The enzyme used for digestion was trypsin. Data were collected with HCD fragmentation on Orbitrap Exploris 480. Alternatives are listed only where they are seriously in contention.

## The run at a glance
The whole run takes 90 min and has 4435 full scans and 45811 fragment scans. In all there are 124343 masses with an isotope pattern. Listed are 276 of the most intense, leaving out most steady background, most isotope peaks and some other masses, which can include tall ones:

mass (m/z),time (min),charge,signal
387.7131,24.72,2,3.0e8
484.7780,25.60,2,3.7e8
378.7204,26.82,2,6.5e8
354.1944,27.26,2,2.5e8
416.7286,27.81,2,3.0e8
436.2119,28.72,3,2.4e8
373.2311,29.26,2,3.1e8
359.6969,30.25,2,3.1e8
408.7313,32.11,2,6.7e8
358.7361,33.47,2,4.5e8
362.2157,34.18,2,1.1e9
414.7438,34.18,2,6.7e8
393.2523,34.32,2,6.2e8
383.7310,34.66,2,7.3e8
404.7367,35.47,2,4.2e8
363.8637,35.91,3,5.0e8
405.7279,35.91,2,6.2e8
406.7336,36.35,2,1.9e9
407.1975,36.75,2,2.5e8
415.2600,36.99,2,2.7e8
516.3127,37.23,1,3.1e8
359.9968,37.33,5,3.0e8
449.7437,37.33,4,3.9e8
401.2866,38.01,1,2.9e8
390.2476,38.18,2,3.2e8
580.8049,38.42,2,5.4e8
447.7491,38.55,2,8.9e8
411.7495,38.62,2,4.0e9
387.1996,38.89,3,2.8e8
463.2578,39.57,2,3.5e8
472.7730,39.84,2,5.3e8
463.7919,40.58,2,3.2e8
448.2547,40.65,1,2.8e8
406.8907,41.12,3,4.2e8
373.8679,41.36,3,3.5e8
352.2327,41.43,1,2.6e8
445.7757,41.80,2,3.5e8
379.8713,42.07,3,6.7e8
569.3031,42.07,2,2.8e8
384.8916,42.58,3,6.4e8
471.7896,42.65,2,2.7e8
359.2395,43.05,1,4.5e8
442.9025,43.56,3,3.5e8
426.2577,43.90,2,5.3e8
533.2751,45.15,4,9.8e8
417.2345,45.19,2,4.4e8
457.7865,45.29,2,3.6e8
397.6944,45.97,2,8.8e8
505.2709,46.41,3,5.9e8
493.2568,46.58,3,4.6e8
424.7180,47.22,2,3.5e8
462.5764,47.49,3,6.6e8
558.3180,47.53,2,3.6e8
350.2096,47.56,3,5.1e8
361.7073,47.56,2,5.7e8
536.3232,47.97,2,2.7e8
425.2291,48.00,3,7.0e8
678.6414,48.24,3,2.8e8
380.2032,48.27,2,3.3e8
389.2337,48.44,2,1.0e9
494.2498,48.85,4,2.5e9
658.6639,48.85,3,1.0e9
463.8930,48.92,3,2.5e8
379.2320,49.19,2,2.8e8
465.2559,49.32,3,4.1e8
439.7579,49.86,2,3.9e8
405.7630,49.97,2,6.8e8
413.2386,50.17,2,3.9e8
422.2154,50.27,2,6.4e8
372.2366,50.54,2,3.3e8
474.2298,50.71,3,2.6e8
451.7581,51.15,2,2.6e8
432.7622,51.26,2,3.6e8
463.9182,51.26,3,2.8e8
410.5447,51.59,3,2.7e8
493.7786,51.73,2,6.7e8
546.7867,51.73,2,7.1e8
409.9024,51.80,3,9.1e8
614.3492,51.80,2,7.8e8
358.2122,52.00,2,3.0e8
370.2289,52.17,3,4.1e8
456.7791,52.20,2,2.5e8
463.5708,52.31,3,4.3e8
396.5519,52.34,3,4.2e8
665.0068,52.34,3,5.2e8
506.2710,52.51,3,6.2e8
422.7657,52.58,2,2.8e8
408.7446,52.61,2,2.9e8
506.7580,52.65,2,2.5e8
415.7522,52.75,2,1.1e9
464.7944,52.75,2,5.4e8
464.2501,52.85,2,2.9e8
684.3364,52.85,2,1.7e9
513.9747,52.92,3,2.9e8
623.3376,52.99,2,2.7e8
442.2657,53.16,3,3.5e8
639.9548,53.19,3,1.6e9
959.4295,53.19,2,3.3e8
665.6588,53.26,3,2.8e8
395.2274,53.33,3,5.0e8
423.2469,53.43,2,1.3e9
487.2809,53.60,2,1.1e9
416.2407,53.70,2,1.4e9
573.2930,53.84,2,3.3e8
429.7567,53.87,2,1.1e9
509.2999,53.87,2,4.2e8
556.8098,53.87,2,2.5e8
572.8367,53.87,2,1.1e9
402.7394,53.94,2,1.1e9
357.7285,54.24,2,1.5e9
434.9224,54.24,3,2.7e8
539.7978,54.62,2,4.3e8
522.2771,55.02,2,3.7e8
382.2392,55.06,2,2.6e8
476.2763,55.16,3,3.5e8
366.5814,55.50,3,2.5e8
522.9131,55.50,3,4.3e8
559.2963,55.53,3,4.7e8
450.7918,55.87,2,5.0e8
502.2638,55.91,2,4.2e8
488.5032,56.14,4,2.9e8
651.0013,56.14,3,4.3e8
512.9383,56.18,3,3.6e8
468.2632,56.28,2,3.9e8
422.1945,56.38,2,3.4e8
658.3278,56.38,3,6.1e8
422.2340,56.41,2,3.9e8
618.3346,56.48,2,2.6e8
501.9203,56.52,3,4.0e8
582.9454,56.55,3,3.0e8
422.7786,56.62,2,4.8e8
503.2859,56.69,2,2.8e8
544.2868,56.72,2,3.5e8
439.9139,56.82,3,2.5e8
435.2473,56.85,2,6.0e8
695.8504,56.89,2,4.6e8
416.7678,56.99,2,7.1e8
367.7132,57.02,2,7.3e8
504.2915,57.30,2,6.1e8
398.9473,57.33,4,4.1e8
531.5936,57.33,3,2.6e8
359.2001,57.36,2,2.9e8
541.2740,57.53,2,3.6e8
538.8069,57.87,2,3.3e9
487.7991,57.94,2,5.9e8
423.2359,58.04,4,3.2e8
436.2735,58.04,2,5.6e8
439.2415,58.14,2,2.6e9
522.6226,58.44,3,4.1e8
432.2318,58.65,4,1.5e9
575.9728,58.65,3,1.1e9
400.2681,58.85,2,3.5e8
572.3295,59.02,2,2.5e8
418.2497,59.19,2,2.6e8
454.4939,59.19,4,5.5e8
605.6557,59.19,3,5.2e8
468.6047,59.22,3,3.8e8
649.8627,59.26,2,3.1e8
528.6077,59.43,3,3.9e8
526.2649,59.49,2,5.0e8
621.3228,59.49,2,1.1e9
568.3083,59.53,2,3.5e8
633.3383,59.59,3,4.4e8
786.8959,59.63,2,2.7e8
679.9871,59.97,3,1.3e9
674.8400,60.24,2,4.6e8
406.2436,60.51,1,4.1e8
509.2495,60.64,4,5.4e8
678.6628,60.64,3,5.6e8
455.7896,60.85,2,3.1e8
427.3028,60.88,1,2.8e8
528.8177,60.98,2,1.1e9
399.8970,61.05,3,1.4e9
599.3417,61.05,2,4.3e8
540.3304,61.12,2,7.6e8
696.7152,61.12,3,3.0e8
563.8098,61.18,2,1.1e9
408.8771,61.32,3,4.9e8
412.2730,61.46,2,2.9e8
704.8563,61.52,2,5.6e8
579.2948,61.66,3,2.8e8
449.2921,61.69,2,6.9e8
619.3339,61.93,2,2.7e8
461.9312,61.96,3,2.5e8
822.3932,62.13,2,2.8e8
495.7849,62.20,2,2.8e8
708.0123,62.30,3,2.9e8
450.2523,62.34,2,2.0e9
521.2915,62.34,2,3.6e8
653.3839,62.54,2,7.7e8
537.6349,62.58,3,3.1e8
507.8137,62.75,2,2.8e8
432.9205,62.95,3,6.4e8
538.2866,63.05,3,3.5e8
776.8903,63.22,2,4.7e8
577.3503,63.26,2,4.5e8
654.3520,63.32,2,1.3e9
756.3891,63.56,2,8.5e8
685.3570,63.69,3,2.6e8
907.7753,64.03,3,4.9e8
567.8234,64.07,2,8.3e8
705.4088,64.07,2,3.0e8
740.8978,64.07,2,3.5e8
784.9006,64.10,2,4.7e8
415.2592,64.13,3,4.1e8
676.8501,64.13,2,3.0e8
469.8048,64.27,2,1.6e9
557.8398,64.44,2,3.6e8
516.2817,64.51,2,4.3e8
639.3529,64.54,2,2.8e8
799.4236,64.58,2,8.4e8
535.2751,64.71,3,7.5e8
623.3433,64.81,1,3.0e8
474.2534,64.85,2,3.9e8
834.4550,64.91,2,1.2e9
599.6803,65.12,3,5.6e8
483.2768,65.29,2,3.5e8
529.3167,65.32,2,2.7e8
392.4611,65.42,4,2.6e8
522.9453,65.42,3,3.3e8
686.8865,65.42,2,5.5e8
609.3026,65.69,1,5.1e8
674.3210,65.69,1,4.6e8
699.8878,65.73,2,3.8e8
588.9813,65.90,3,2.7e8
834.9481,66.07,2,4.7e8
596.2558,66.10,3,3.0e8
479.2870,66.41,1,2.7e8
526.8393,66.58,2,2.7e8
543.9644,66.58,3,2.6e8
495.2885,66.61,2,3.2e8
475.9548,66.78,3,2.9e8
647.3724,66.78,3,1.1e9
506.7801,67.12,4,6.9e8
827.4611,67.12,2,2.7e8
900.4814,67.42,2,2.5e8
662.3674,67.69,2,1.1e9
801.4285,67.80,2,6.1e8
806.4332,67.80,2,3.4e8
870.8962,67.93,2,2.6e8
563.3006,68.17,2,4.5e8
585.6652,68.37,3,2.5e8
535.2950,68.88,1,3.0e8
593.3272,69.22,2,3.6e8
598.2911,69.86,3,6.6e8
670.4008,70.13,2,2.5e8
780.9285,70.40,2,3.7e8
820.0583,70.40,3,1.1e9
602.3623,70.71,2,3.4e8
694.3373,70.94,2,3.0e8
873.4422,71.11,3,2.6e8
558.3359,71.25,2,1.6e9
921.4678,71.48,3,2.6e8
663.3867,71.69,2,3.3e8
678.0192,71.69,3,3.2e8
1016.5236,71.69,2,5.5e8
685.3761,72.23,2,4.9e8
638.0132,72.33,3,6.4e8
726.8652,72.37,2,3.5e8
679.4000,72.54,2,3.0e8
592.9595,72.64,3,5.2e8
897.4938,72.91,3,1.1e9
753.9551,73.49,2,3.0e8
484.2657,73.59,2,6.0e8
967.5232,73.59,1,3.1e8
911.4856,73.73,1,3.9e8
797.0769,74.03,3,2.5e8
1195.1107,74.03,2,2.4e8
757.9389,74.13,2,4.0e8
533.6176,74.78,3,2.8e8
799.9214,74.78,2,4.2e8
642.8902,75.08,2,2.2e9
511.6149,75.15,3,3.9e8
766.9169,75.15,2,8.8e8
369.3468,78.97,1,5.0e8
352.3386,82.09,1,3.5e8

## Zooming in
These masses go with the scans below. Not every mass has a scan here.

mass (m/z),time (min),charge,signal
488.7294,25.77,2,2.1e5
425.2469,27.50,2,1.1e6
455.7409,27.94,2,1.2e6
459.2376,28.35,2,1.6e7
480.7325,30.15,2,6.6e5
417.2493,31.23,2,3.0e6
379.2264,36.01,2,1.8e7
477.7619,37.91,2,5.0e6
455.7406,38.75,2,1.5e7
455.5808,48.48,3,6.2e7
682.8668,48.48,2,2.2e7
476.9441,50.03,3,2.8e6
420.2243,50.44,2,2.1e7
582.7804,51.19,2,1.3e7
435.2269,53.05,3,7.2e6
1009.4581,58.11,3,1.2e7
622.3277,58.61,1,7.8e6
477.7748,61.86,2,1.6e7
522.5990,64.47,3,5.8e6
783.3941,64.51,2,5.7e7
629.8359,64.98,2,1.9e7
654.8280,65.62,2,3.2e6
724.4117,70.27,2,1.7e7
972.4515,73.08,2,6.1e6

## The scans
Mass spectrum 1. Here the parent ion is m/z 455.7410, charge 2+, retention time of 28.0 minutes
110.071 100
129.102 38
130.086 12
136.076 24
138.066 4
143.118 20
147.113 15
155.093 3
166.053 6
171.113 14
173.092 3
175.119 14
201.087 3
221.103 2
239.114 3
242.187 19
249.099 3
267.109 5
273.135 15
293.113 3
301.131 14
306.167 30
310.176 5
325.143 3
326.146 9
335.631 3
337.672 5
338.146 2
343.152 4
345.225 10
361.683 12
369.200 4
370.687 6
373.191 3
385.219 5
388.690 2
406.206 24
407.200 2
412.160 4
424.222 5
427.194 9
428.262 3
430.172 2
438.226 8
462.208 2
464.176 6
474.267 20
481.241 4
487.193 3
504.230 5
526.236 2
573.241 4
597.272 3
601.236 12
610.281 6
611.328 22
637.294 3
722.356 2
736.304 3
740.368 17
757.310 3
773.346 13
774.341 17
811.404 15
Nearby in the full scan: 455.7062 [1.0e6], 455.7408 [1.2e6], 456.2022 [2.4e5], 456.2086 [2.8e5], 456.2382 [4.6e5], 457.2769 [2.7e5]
Interpreted peaks:
175.12	y1+
345.23	y3+
474.27	y4+
611.33	y5+
306.17	y5++
740.37	y6+
370.69	y6++
811.40	y7+
406.21	y7++
171.11	b2+
637.29	b6+
722.36	y6-H2O+
361.68	y6-H2O++
143.12	a2+
173.09	int. AE-CO
201.09	int. AE
239.11	int. EH-CO
249.10	int. EH-H2O
267.11	int. EH
338.15	int. AEH
110.07	imm(H)
Peptide call: VAEHEAVR
Confidence: 0.99
Could also be: n/a

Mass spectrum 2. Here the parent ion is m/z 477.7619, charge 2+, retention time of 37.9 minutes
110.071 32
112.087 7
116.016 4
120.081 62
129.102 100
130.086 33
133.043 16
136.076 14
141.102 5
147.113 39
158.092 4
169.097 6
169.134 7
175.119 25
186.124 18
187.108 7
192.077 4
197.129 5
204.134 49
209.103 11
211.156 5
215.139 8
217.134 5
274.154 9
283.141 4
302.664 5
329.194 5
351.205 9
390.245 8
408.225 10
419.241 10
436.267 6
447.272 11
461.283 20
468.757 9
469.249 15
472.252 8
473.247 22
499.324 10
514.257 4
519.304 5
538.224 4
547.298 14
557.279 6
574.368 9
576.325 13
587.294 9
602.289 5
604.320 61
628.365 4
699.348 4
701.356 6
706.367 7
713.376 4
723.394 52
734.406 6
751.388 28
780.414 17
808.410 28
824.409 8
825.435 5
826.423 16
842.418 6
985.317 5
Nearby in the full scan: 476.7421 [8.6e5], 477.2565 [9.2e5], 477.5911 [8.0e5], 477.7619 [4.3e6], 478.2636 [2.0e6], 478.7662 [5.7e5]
Interpreted peaks:
147.11	y1+
204.13	y2+
351.21	y3+
408.23	y4+
699.35	y6+
419.24	b3+
547.30	b4+
274.15	b4++
604.32	b5+
302.66	b5++
751.39	b6+
808.41	b7+
129.10	y1-H2O+
130.09	y1-NH3+
186.12	y2-H2O+
187.11	y2-NH3+
587.29	b5-NH3+
519.30	a4+
576.33	a5+
723.39	a6+
780.41	a7+
468.76	precursor-H2O++
469.25	precursor-NH3++
112.09	imm(R-NH3)
120.08	imm(F)
136.08	imm(Y)
Peptide call: RVYQGFGK
Confidence: 0.99
Could also be: n/a

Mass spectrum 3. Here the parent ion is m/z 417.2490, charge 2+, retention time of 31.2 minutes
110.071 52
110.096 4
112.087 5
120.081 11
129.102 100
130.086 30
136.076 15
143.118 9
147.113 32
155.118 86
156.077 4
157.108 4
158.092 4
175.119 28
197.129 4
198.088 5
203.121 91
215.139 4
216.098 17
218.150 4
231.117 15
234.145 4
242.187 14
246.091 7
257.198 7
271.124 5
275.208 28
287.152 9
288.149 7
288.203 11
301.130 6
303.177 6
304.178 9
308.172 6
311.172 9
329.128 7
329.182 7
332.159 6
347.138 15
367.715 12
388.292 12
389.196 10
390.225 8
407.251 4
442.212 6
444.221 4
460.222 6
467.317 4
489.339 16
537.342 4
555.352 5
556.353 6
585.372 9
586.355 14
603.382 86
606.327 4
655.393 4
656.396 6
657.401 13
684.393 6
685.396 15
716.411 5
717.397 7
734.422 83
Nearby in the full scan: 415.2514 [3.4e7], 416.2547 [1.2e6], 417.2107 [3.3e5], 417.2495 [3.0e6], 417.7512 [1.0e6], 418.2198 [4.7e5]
Interpreted peaks:
147.11	y1+
275.21	y2+
388.29	y3+
489.34	y4+
603.38	y5+
734.42	y6+
367.72	y6++
231.12	b2+
129.10	y1-H2O+
130.09	y1-NH3+
257.20	y2-H2O+
585.37	y5-H2O+
586.36	y5-NH3+
716.41	y6-H2O+
717.40	y6-NH3+
203.12	a2+
197.13	int. TL-H2O
198.09	int. NT-H2O
215.14	int. TL
216.10	int. NT
242.19	int. LK
246.09	int. MN
311.17	int. NTL-H2O
329.13	int. MNT-H2O
329.18	int. NTL
347.14	int. MNT
460.22	int. MNTL
Peptide call: VMNTLKK
Confidence: 0.95
Could also be: n/a

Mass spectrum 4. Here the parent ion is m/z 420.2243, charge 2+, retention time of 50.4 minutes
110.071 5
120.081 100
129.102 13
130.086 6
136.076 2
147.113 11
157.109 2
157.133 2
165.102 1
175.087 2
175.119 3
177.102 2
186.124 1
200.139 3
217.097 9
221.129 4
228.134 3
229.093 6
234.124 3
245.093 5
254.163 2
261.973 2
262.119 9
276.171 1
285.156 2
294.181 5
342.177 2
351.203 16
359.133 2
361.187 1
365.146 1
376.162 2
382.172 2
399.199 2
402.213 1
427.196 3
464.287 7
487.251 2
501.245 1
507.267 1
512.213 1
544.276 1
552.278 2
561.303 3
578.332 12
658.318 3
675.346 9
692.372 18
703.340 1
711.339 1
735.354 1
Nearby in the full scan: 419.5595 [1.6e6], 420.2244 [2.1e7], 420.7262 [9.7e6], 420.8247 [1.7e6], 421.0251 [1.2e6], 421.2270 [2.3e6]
Interpreted peaks:
147.11	y1+
294.18	y2+
351.20	y3+
464.29	y4+
578.33	y5+
692.37	y6+
262.12	b2+
376.16	b3+
129.10	y1-H2O+
130.09	y1-NH3+
276.17	y2-H2O+
561.30	y5-NH3+
675.35	y6-NH3+
245.09	b2-NH3+
359.13	b3-NH3+
234.12	a2+
200.14	int. NI-CO
228.13	int. NI
229.09	int. NN
285.16	int. NIG
342.18	int. NNI
399.20	int. NNIG
120.08	imm(F)
Peptide call: FNNIGFK
Confidence: 0.99
Could also be: n/a

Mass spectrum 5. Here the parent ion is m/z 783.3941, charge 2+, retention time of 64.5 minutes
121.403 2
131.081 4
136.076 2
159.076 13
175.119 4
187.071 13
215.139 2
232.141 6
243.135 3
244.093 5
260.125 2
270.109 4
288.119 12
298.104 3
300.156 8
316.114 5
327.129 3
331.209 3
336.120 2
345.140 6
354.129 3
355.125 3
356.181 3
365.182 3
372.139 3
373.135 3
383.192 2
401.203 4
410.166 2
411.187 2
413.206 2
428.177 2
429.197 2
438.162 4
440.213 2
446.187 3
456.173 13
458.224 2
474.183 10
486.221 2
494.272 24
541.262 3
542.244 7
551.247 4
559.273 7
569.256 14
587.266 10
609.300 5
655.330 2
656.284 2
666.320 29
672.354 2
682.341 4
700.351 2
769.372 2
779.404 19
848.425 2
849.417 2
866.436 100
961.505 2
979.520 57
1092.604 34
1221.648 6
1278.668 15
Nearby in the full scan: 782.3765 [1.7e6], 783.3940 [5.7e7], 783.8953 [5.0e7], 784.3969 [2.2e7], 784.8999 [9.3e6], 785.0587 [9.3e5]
Interpreted peaks:
175.12	y1+
232.14	y2+
331.21	y3+
494.27	y4+
609.30	y5+
666.32	y6+
779.40	y7+
866.44	y8+
979.52	y9+
1092.60	y10+
1221.65	y11+
1278.67	y12+
159.08	b2+
288.12	b3+
345.14	b4+
474.18	b5+
587.27	b6+
700.35	b7+
848.43	y8-H2O+
849.42	y8-NH3+
961.51	y9-H2O+
270.11	b3-H2O+
327.13	b4-H2O+
456.17	b5-H2O+
569.26	b6-H2O+
682.34	b7-H2O+
769.37	b8-H2O+
131.08	a2+
260.13	a3+
446.19	a5+
559.27	a6+
672.35	a7+
187.07	int. GE
215.14	int. EL-CO
243.14	int. EL
244.09	int. GEG
298.10	int. EGE-H2O
300.16	int. GEL
316.11	int. EGE
336.12	int. GDY
373.14	int. GEGE
429.20	int. EGEL
136.08	imm(Y)
Peptide call: TGEGELISLGDYVGR
Confidence: 0.99
Could also be: n/a

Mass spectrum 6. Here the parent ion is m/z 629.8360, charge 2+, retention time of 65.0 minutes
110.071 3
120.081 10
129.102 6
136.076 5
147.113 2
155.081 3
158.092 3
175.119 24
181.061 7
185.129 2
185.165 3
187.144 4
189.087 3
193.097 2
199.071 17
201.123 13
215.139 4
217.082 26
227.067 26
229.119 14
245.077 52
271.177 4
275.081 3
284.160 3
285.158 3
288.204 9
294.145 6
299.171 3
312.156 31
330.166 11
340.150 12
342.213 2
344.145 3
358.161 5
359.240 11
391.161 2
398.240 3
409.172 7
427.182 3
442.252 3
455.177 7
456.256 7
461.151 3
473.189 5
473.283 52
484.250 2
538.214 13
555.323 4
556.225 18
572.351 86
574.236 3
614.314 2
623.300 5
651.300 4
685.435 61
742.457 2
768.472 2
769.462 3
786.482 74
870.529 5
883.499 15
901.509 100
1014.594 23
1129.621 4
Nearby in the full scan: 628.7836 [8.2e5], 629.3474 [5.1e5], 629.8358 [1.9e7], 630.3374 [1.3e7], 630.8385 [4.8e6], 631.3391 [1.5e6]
Interpreted peaks:
175.12	y1+
288.20	y2+
359.24	y3+
473.28	y4+
572.35	y5+
685.44	y6+
786.48	y7+
901.51	y8+
1014.59	y9+
1129.62	y10+
245.08	b2+
358.16	b3+
473.19	b4+
574.24	b5+
158.09	y1-NH3+
271.18	y2-NH3+
342.21	y3-NH3+
456.26	y4-NH3+
555.32	y5-NH3+
768.47	y7-H2O+
769.46	y7-NH3+
883.50	y8-H2O+
442.25	y8-H2O++
227.07	b2-H2O+
340.15	b3-H2O+
455.18	b4-H2O+
556.23	b5-H2O+
217.08	a2+
330.17	a3+
185.13	int. AI
187.14	int. TL-CO
201.12	int. DI-CO
215.14	int. TL
229.12	int. DI
285.16	int. VNA
299.17	int. NAI
344.15	int. DID
398.24	int. LVNA
Peptide call: EDIDTLVNAIR
Confidence: 0.99
Could also be: n/a

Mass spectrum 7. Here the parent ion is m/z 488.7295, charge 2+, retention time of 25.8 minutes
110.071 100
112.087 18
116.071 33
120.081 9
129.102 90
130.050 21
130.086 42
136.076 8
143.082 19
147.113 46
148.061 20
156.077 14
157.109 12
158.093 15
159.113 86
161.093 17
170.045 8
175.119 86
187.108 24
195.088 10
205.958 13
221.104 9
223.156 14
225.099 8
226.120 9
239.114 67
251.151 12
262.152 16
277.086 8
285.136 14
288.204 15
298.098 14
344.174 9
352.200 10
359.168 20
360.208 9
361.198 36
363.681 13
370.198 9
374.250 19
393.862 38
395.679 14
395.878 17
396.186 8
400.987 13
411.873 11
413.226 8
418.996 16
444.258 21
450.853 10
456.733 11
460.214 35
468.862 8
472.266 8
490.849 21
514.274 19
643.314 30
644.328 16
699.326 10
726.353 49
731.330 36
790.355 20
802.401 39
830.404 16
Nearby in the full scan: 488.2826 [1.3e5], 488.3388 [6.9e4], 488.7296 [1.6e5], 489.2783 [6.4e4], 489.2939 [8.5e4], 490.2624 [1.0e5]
Interpreted peaks:
175.12	y1+
413.23	y3+
514.27	y4+
643.31	y5+
790.36	y6+
395.68	y6++
187.11	b2+
157.11	y1-H2O+
158.09	y1-NH3+
726.35	y6-CH4SO+
363.68	y6-CH4SO++
159.11	a2+
456.73	precursor-CH4SO++
110.07	imm(H)
112.09	imm(R-NH3)
Peptide call: SVM(ox)ETTHR
Confidence: 0.99
Could also be: n/a

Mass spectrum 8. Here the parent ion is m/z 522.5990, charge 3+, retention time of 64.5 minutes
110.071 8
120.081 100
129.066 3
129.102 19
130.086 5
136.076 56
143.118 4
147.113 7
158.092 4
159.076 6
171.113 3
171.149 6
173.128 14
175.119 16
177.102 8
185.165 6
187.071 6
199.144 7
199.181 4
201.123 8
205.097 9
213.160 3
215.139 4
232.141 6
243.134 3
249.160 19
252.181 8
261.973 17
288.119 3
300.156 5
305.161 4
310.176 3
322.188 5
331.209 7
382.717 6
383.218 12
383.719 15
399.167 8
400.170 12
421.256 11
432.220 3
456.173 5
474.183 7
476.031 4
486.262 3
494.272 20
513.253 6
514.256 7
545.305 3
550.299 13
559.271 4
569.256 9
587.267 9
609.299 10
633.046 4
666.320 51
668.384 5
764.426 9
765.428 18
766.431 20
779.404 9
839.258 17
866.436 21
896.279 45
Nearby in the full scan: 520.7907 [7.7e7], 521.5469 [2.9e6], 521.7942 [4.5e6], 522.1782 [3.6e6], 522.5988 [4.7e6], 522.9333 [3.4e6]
The same neutral mass as scan 5, in a different charge state and at about the same time. Shared peaks include that scan's y1+, y2+, y3+, y4+, y5+, y6+, y7+ and y8+.
Interpreted peaks:
175.12	y1+
232.14	y2+
331.21	y3+
494.27	y4+
609.30	y5+
666.32	y6+
779.40	y7+
866.44	y8+
159.08	b2+
288.12	b3+
474.18	b5+
587.27	b6+
158.09	y1-NH3+
456.17	b5-H2O+
569.26	b6-H2O+
559.27	a6+
300.16	int. GEL
136.08	imm(Y)
Peptide call: TGEGELISLGDYVGR
Confidence: 0.99
Could also be: n/a

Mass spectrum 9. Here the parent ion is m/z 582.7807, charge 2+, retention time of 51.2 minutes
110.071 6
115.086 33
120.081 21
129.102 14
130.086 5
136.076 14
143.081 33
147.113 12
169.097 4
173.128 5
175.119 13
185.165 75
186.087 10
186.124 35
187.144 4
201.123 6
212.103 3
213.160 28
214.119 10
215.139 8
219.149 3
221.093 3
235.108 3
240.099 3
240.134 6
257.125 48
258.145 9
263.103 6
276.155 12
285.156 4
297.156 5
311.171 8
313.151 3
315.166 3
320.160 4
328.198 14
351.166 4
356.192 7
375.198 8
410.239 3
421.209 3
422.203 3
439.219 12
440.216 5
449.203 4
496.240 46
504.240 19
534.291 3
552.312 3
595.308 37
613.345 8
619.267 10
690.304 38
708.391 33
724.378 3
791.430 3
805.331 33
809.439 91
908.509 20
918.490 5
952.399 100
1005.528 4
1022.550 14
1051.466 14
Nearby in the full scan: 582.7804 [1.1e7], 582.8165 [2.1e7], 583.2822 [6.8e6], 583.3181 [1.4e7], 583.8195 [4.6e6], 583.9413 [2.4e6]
Interpreted peaks:
175.12	y1+
375.20	y3+
504.24	y4+
619.27	y5+
690.30	y6+
805.33	y7+
952.40	y8+
1051.47	y9+
213.16	b2+
185.17	a2+
120.08	imm(F)
Peptide call: IVFDADEAER
Confidence: 0.99
Could also be: n/a
Probable second peptide in the scan: AANVTLVGYEK, 2+, precursor 582.82. Ions: b2+ 143.08, y1+ 147.11, b3+ 257.13, y2+ 276.16, b4+ 356.19, y3+ 439.22, y4+ 496.24, y5+ 595.31, y6+ 708.39, y7+ 809.44, y8+ 908.51, y9+ 1022.55

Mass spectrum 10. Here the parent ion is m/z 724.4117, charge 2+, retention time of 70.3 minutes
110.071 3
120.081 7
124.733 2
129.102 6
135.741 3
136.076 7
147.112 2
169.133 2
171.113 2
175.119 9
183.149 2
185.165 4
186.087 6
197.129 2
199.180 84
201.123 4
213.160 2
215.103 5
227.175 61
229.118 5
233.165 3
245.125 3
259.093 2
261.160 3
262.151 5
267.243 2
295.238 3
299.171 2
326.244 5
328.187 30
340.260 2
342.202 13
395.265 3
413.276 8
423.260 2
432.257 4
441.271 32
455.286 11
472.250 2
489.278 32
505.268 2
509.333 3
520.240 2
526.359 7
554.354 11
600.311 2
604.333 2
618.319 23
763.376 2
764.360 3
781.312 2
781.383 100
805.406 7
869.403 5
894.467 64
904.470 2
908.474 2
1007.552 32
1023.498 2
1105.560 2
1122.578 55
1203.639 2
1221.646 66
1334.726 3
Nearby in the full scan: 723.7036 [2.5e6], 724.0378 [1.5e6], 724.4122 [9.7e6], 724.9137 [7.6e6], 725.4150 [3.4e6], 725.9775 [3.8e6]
Interpreted peaks:
175.12	y1+
262.15	y2+
432.26	y4+
489.28	y5+
618.32	y6+
781.38	y7+
894.47	y8+
1007.55	y9+
1122.58	y10+
1221.65	y11+
1334.73	y12+
227.18	b2+
326.24	b3+
441.27	b4+
554.35	b5+
245.13	y2-NH3+
472.25	y5-NH3+
600.31	y6-H2O+
763.38	y7-H2O+
764.36	y7-NH3+
1105.56	y10-NH3+
1203.64	y11-H2O+
423.26	b4-H2O+
199.18	a2+
413.28	a4+
526.36	a5+
171.11	int. GI
185.17	int. IV-CO
201.12	int. IS
213.16	int. IV
215.10	int. VD
229.12	int. DL
328.19	int. IVD
342.20	int. DLI
505.27	int. DLIY
136.08	imm(Y)
Peptide call: LIVDLIYEGGISR
Confidence: 0.99
Could also be: n/a

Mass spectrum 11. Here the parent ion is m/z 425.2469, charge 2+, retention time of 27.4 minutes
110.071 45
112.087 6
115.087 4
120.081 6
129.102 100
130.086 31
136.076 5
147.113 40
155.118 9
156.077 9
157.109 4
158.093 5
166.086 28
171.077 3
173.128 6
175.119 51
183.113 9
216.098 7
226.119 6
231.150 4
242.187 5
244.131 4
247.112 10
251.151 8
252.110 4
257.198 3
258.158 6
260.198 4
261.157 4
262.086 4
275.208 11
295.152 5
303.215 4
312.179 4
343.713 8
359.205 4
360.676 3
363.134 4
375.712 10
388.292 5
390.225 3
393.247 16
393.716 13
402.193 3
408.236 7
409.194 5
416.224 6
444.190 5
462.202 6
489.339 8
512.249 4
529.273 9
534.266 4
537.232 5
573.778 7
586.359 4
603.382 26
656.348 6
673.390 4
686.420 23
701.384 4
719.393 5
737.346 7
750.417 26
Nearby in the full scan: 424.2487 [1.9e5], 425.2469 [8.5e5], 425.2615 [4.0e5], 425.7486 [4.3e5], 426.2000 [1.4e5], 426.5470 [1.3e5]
Relative to scan 3, the neutral mass is about 16.00 Da heavier. Shared peaks include that scan's y1+, y2+, y3+, y4+ and y5+. Shifted by that mass, divided by the ion's charge: scan 3's b2+ to 247.11, y6+ to 750.42, y6++ to 375.71.
Interpreted peaks:
147.11	y1+
275.21	y2+
388.29	y3+
489.34	y4+
603.38	y5+
750.42	y6+
375.71	y6++
247.11	b2+
462.20	b4+
129.10	y1-H2O+
130.09	y1-NH3+
257.20	y2-H2O+
586.36	y5-NH3+
686.42	y6-CH4SO+
343.71	y6-CH4SO++
183.11	b2-CH4SO+
444.19	b4-H2O+
393.25	precursor-CH4SO++
363.13	int. M(ox)NT
Peptide call: VM(ox)NTLKK
Confidence: 0.95
Could also be: n/a

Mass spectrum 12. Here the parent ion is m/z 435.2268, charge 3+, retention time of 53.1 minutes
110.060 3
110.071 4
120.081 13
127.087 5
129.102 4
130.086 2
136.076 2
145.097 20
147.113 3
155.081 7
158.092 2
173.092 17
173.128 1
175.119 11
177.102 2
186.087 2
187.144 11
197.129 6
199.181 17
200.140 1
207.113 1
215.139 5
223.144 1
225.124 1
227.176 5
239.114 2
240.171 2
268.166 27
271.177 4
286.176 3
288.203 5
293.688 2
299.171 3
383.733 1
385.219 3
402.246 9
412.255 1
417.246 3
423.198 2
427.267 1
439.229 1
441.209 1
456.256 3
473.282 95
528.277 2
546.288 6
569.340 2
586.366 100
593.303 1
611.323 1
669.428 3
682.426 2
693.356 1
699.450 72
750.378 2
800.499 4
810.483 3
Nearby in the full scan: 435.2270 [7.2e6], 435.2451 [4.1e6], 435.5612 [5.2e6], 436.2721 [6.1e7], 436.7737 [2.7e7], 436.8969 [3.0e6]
Interpreted peaks:
175.12	y1+
288.20	y2+
417.25	y3+
546.29	y4+
693.36	y5+
750.38	y6+
239.11	b2+
441.21	b4+
158.09	y1-NH3+
271.18	y2-NH3+
528.28	y4-H2O+
423.20	b4-H2O+
593.30	b6-H2O+
110.07	imm(H)
120.08	imm(F)
Peptide call: THTTLGFEELR
Confidence: 0.90
Could also be: n/a

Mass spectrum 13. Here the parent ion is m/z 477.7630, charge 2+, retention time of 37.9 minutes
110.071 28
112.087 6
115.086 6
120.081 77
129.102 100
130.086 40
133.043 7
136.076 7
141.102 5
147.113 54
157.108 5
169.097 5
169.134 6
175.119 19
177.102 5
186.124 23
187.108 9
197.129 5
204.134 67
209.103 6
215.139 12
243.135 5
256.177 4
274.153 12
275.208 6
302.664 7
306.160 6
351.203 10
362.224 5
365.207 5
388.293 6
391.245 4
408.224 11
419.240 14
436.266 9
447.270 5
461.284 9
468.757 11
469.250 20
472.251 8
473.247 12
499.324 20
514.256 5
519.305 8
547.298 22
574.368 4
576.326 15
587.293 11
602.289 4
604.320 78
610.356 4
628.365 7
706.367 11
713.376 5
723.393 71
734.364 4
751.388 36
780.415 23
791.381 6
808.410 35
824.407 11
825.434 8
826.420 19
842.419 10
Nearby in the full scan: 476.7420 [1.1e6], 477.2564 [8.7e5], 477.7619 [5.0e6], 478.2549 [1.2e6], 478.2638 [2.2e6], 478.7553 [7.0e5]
Same precursor as scan 2 and at about the same time. Shared peaks include that scan's b5+, b5++, b6+, b7+, y1+, y2+, y3+ and y4+.
Interpreted peaks:
147.11	y1+
204.13	y2+
351.20	y3+
408.22	y4+
256.18	b2+
419.24	b3+
547.30	b4+
274.15	b4++
604.32	b5+
302.66	b5++
751.39	b6+
808.41	b7+
129.10	y1-H2O+
130.09	y1-NH3+
186.12	y2-H2O+
187.11	y2-NH3+
587.29	b5-NH3+
734.36	b6-NH3+
791.38	b7-NH3+
391.25	a3+
519.31	a4+
576.33	a5+
723.39	a6+
780.42	a7+
468.76	precursor-H2O++
469.25	precursor-NH3++
112.09	imm(R-NH3)
120.08	imm(F)
136.08	imm(Y)
Peptide call: RVYQGFGK
Confidence: 0.99
Could also be: n/a

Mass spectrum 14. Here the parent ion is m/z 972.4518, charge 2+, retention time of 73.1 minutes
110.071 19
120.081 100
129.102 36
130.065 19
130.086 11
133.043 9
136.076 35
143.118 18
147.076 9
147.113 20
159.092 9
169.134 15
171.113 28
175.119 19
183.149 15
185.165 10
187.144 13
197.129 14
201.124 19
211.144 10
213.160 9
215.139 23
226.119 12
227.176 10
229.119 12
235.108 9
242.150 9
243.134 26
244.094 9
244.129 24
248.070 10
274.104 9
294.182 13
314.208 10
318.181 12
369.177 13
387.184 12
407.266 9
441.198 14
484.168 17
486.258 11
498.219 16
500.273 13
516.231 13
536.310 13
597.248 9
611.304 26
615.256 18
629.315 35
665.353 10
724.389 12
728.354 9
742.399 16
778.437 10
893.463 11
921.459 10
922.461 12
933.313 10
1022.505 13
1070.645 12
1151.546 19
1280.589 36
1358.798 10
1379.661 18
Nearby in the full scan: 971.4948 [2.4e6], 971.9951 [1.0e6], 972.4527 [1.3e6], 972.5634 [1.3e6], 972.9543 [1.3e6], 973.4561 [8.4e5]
Interpreted peaks:
147.11	y1+
294.18	y2+
407.27	y3+
536.31	y4+
665.35	y5+
778.44	y6+
893.46	y7+
1022.51	y8+
1151.55	y9+
1280.59	y10+
1379.66	y11+
171.11	b2+
318.18	b3+
129.10	y1-H2O+
130.09	y1-NH3+
143.12	a2+
120.08	imm(F)
133.04	imm(C(cam))
Peptide call: VAFSC(cam)VEEEDLEELFK
Confidence: 0.99
Could also be: n/a

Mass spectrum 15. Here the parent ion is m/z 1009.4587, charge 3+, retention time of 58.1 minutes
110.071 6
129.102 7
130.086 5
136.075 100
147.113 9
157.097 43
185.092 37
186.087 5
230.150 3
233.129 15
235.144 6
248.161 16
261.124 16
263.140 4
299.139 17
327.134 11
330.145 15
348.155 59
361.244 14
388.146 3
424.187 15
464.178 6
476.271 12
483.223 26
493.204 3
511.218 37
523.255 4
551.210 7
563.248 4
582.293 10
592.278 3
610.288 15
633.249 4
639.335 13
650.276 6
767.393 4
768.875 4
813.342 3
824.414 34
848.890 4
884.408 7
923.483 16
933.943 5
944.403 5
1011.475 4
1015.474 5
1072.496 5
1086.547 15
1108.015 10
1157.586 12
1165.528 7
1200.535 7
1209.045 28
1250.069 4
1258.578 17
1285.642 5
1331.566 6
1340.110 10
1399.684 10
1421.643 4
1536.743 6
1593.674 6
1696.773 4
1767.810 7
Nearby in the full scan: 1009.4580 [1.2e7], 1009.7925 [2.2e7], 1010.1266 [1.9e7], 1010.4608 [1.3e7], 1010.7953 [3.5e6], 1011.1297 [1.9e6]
Interpreted peaks:
147.11	y1+
248.16	y2+
361.24	y3+
476.27	y4+
639.34	y5+
767.39	y6+
824.41	y7+
923.48	y8+
1086.55	y9+
1157.59	y10+
1285.64	y11+
1399.68	y12+
1536.74	y13+
768.88	y13++
1696.77	y14+
848.89	y14++
1767.81	y15+
884.41	y15++
933.94	y16++
1015.47	y17++
1072.50	y18++
1108.02	y19++
1165.53	y20++
1209.05	y21++
1258.58	y22++
1340.11	y23++
1421.64	y24++
185.09	b2+
348.16	b3+
511.22	b4+
610.29	b5+
129.10	y1-H2O+
130.09	y1-NH3+
230.15	y2-H2O+
1200.54	y21-NH3++
1250.07	y22-NH3++
330.15	b3-H2O+
493.20	b4-H2O+
592.28	b5-H2O+
157.10	a2+
483.22	a4+
582.29	a5+
186.09	int. AN
233.13	int. PY-CO
235.14	int. YV-CO
261.12	int. PY
263.14	int. YV
299.14	int. YY-CO
327.13	int. YY
388.15	int. SDAN
424.19	int. PYY
464.18	int. DANY
523.26	int. PYYV
110.07	imm(H)
136.08	imm(Y)
Peptide call: SPYYVSDANYVAC(cam)HNQAYVGQYDLTK
Confidence: 0.99
Could also be: n/a

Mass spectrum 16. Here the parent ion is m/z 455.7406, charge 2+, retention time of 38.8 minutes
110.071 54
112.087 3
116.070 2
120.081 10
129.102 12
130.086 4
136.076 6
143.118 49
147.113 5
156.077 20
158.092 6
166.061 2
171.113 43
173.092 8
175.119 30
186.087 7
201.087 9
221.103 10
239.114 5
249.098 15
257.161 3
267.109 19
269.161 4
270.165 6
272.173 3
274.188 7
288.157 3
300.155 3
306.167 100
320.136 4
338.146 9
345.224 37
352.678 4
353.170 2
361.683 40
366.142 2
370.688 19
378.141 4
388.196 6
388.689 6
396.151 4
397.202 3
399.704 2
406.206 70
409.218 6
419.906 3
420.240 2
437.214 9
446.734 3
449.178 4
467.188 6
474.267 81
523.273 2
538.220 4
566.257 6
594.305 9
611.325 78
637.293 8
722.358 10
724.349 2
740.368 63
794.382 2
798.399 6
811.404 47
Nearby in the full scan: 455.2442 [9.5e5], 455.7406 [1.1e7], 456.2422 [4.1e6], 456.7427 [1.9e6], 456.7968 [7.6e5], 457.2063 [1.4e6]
Same precursor as scan 1, but 11 min later. Recurring here: that scan's y3+, y4+, y5+, y5++, y6+, y6++, y7+ and y7++.
Interpreted peaks:
175.12	y1+
274.19	y2+
345.22	y3+
474.27	y4+
611.33	y5+
306.17	y5++
740.37	y6+
370.69	y6++
811.40	y7+
406.21	y7++
171.11	b2+
300.16	b3+
437.21	b4+
566.26	b5+
637.29	b6+
158.09	y1-NH3+
257.16	y2-NH3+
722.36	y6-H2O+
361.68	y6-H2O++
794.38	y7-NH3+
397.20	y7-H2O++
143.12	a2+
409.22	a4+
446.73	precursor-H2O++
173.09	int. AE-CO
201.09	int. AE
239.11	int. EH-CO
249.10	int. EH-H2O
267.11	int. EH
320.14	int. AEH-H2O
338.15	int. AEH
378.14	int. EHE-H2O
396.15	int. EHE
467.19	int. AEHE
110.07	imm(H)
112.09	imm(R-NH3)
Peptide call: VAEHEAVR
Confidence: 0.99
Could also be: n/a

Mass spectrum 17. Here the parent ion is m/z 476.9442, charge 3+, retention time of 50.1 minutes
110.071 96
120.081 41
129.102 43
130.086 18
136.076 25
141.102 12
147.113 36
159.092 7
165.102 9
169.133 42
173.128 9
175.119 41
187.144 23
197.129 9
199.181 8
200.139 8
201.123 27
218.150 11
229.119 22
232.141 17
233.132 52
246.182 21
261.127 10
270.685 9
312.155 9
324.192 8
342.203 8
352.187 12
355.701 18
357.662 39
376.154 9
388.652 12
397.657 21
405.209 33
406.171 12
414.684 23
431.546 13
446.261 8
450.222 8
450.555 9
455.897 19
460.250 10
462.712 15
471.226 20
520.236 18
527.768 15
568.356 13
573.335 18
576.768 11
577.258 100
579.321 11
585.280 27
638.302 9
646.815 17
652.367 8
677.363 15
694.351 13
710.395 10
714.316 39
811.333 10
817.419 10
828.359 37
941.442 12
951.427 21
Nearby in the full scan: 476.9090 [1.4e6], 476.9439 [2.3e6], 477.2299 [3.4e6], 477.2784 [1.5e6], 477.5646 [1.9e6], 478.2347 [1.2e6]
Interpreted peaks:
147.11	y1+
218.15	y2+
446.26	y4+
568.36	b6+
129.10	y1-H2O+
130.09	y1-NH3+
200.14	y2-H2O+
201.12	y2-NH3+
Peptide call: AIRGGLAGSTVLDAK
Confidence: 0.90
Could also be: n/a

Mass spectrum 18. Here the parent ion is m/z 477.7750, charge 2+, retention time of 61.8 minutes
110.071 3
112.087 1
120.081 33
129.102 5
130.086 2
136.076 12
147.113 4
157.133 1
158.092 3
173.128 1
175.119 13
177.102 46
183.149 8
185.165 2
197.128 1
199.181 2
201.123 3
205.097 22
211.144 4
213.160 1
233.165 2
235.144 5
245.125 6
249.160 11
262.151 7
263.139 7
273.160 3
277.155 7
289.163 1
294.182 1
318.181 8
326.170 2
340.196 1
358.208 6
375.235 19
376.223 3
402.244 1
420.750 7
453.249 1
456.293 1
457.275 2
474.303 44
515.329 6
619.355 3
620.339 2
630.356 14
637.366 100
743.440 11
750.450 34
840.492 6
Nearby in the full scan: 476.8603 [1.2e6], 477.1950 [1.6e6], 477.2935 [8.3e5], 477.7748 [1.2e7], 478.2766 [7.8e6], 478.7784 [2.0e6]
Interpreted peaks:
175.12	y1+
262.15	y2+
375.24	y3+
474.30	y4+
637.37	y5+
750.45	y6+
205.10	b2+
318.18	b3+
158.09	y1-NH3+
245.13	y2-NH3+
358.21	y3-NH3+
456.29	y4-H2O+
457.28	y4-NH3+
619.36	y5-H2O+
620.34	y5-NH3+
177.10	a2+
173.13	int. LS-CO
185.17	int. VL-CO
201.12	int. LS
213.16	int. VL
235.14	int. YV-CO
249.16	int. IY-CO
263.14	int. YV
277.16	int. IY
376.22	int. IYV
112.09	imm(R-NH3)
120.08	imm(F)
136.08	imm(Y)
Peptide call: GFIYVLSR
Confidence: 0.98
Could also be: n/a

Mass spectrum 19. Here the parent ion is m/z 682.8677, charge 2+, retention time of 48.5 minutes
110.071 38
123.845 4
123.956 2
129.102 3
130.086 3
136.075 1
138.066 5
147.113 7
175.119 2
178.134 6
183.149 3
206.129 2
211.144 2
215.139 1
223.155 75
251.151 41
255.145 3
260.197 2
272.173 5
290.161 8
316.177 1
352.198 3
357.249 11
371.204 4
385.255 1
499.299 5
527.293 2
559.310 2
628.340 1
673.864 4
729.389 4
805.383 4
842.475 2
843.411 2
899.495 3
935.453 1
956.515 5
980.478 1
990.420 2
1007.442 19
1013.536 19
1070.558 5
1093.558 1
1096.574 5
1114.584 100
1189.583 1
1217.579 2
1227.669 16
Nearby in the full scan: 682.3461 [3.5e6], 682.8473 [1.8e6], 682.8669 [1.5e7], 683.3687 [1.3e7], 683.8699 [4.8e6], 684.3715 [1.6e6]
Interpreted peaks:
175.12	y1+
272.17	y2+
385.26	y3+
499.30	y4+
628.34	y5+
729.39	y6+
842.48	y7+
899.50	y8+
956.52	y9+
1013.54	y10+
1114.58	y11+
1227.67	y12+
251.15	b2+
352.20	b3+
980.48	b10+
1093.56	b11+
255.15	y2-NH3+
1096.57	y11-H2O+
223.16	a2+
673.86	precursor-H2O++
183.15	int. IP-CO
211.14	int. IP
215.14	int. IT
110.07	imm(H)
Peptide call: HITGGGLTENIPR
Confidence: 0.99
Could also be: n/a

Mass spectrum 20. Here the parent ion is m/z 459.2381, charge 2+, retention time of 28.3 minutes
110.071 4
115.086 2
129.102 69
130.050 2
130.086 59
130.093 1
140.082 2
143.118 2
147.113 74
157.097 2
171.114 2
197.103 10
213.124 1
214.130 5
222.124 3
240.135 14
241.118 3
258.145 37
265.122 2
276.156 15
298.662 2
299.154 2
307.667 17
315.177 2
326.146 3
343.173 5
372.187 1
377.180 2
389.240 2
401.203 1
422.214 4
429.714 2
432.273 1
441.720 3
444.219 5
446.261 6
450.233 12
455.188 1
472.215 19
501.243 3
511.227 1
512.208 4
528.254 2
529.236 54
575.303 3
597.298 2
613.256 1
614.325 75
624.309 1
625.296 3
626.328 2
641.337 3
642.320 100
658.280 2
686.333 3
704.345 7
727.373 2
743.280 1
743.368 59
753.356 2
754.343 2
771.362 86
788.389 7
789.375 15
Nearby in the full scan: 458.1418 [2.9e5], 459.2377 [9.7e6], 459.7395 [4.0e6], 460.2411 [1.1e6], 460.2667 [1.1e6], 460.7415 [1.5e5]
Interpreted peaks:
147.11	y1+
276.16	y2+
389.24	y3+
446.26	y4+
575.30	y5+
704.35	y6+
214.13	b2+
343.17	b3+
472.22	b4+
529.24	b5+
265.12	b5++
642.32	b6+
771.36	b7+
129.10	y1-H2O+
130.09	y1-NH3+
258.15	y2-H2O+
686.33	y6-H2O+
422.21	y7-NH3++
197.10	b2-NH3+
326.15	b3-NH3+
455.19	b4-NH3+
511.23	b5-H2O+
512.21	b5-NH3+
624.31	b6-H2O+
625.30	b6-NH3+
753.36	b7-H2O+
754.34	b7-NH3+
377.18	b7-H2O++
315.18	a3+
444.22	a4+
501.24	a5+
614.33	a6+
743.37	a7+
450.23	precursor-H2O++
143.12	int. GL-CO
171.11	int. GL
Peptide call: GREEGLEK
Confidence: 0.99
Could also be: n/a

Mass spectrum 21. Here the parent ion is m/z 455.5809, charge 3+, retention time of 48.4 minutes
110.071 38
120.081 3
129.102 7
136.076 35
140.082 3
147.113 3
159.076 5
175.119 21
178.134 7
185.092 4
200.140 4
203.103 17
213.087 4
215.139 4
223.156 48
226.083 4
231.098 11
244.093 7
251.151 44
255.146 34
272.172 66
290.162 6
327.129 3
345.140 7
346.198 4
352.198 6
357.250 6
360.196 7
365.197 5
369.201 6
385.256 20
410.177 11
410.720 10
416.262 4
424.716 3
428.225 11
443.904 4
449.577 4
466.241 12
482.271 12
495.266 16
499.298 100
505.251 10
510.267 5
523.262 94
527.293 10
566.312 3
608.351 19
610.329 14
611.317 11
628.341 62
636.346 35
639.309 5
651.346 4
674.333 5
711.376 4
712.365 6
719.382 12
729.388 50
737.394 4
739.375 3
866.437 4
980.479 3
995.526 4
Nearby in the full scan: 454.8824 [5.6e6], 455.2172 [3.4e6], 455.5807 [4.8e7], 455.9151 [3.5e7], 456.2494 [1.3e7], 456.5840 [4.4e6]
Same neutral mass as scan 19, at another charge and at about the same time. The peaks in common include scan 19's b3+, b10+, y1+, y2+, y3+, y4+, y5+ and y6+.
Interpreted peaks:
175.12	y1+
272.17	y2+
385.26	y3+
499.30	y4+
628.34	y5+
729.39	y6+
365.20	y6++
251.15	b2+
352.20	b3+
466.24	b5+
523.26	b6+
636.35	b7+
737.39	b8+
369.20	b8++
866.44	b9+
980.48	b10+
255.15	y2-NH3+
482.27	y4-NH3+
610.33	y5-H2O+
611.32	y5-NH3+
711.38	y6-H2O+
712.37	y6-NH3+
995.53	y10-H2O+
505.25	b6-H2O+
719.38	b8-H2O+
360.20	b8-H2O++
424.72	b9-H2O++
223.16	a2+
495.27	a6+
608.35	a7+
449.58	precursor-H2O+++
159.08	int. TG
203.10	int. TE-CO
213.09	int. TE-H2O
215.14	int. IT
226.08	int. EN-H2O
231.10	int. TE
244.09	int. EN
327.13	int. TEN-H2O
345.14	int. TEN
110.07	imm(H)
Peptide call: HITGGGLTENIPR
Confidence: 0.99
Could also be: n/a

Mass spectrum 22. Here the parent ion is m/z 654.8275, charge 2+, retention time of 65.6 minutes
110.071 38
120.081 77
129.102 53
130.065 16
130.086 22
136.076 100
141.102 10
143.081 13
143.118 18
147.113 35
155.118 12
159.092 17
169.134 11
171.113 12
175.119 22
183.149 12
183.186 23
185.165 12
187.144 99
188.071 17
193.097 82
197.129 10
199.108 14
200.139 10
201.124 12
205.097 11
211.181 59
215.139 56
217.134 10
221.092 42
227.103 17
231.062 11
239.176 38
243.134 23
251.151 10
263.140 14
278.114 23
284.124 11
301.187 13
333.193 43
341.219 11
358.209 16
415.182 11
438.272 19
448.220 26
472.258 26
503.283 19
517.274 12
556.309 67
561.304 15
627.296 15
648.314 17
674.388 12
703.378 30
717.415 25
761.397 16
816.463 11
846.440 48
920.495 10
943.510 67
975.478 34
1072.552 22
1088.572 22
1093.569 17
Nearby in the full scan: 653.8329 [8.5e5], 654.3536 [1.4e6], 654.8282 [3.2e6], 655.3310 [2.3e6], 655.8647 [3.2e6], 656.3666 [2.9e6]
Interpreted peaks:
147.11	y1+
333.19	y2+
448.22	y3+
561.30	y4+
674.39	y5+
846.44	y7+
975.48	y8+
1088.57	y9+
221.09	b2+
129.10	y1-H2O+
130.09	y1-NH3+
193.10	a2+
415.18	int. LEGD
136.08	imm(Y)
159.09	imm(W)
Peptide call: GYLEGDIIDWK
Confidence: 0.99
Could also be: n/a

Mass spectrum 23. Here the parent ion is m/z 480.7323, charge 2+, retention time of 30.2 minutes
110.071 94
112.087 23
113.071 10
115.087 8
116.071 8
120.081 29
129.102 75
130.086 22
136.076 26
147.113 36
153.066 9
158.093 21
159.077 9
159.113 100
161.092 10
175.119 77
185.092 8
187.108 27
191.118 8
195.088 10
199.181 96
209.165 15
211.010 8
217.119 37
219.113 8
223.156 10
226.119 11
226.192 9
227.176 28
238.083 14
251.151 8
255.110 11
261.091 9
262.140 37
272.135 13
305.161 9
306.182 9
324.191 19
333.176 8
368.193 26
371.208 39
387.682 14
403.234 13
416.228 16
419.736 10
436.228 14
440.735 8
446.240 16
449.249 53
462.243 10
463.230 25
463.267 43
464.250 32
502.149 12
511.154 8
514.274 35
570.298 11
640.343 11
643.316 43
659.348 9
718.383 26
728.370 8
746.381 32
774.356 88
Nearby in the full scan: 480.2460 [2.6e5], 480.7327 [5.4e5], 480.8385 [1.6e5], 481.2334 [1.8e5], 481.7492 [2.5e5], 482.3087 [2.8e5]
Relative to scan 7, this peptide measures about 15.99 Da lighter. Shared peaks include scan 7's b2+, y1+, y4+ and y5+. Moved by the same mass, divided by the ion's charge: scan 7's y6+ to 774.36, y6++ to 387.68.
Interpreted peaks:
175.12	y1+
514.27	y4+
643.32	y5+
774.36	y6+
387.68	y6++
187.11	b2+
158.09	y1-NH3+
159.11	a2+
110.07	imm(H)
112.09	imm(R-NH3)
Peptide call: SVMETTHR
Confidence: 0.90
Could also be: n/a

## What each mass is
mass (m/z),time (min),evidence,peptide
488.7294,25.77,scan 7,SVM(ox)ETTHR
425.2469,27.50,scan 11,VM(ox)NTLKK
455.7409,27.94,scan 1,VAEHEAVR
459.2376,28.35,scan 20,GREEGLEK
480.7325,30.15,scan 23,SVMETTHR
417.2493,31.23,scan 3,VMNTLKK
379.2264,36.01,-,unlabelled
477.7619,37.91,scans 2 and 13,RVYQGFGK
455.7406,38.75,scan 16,VAEHEAVR
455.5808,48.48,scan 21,HITGGGLTENIPR
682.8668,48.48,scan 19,HITGGGLTENIPR
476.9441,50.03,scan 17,AIRGGLAGSTVLDAK
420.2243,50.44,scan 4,FNNIGFK
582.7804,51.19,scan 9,IVFDADEAER
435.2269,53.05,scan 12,THTTLGFEELR
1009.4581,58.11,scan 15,SPYYVSDANYVAC(cam)HNQAYVGQYDLTK
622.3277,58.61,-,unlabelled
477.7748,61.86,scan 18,GFIYVLSR
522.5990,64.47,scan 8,TGEGELISLGDYVGR
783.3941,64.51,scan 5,TGEGELISLGDYVGR
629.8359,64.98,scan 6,EDIDTLVNAIR
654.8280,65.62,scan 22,GYLEGDIIDWK
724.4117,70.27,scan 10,LIVDLIYEGGISR
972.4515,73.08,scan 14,VAFSC(cam)VEEEDLEELFK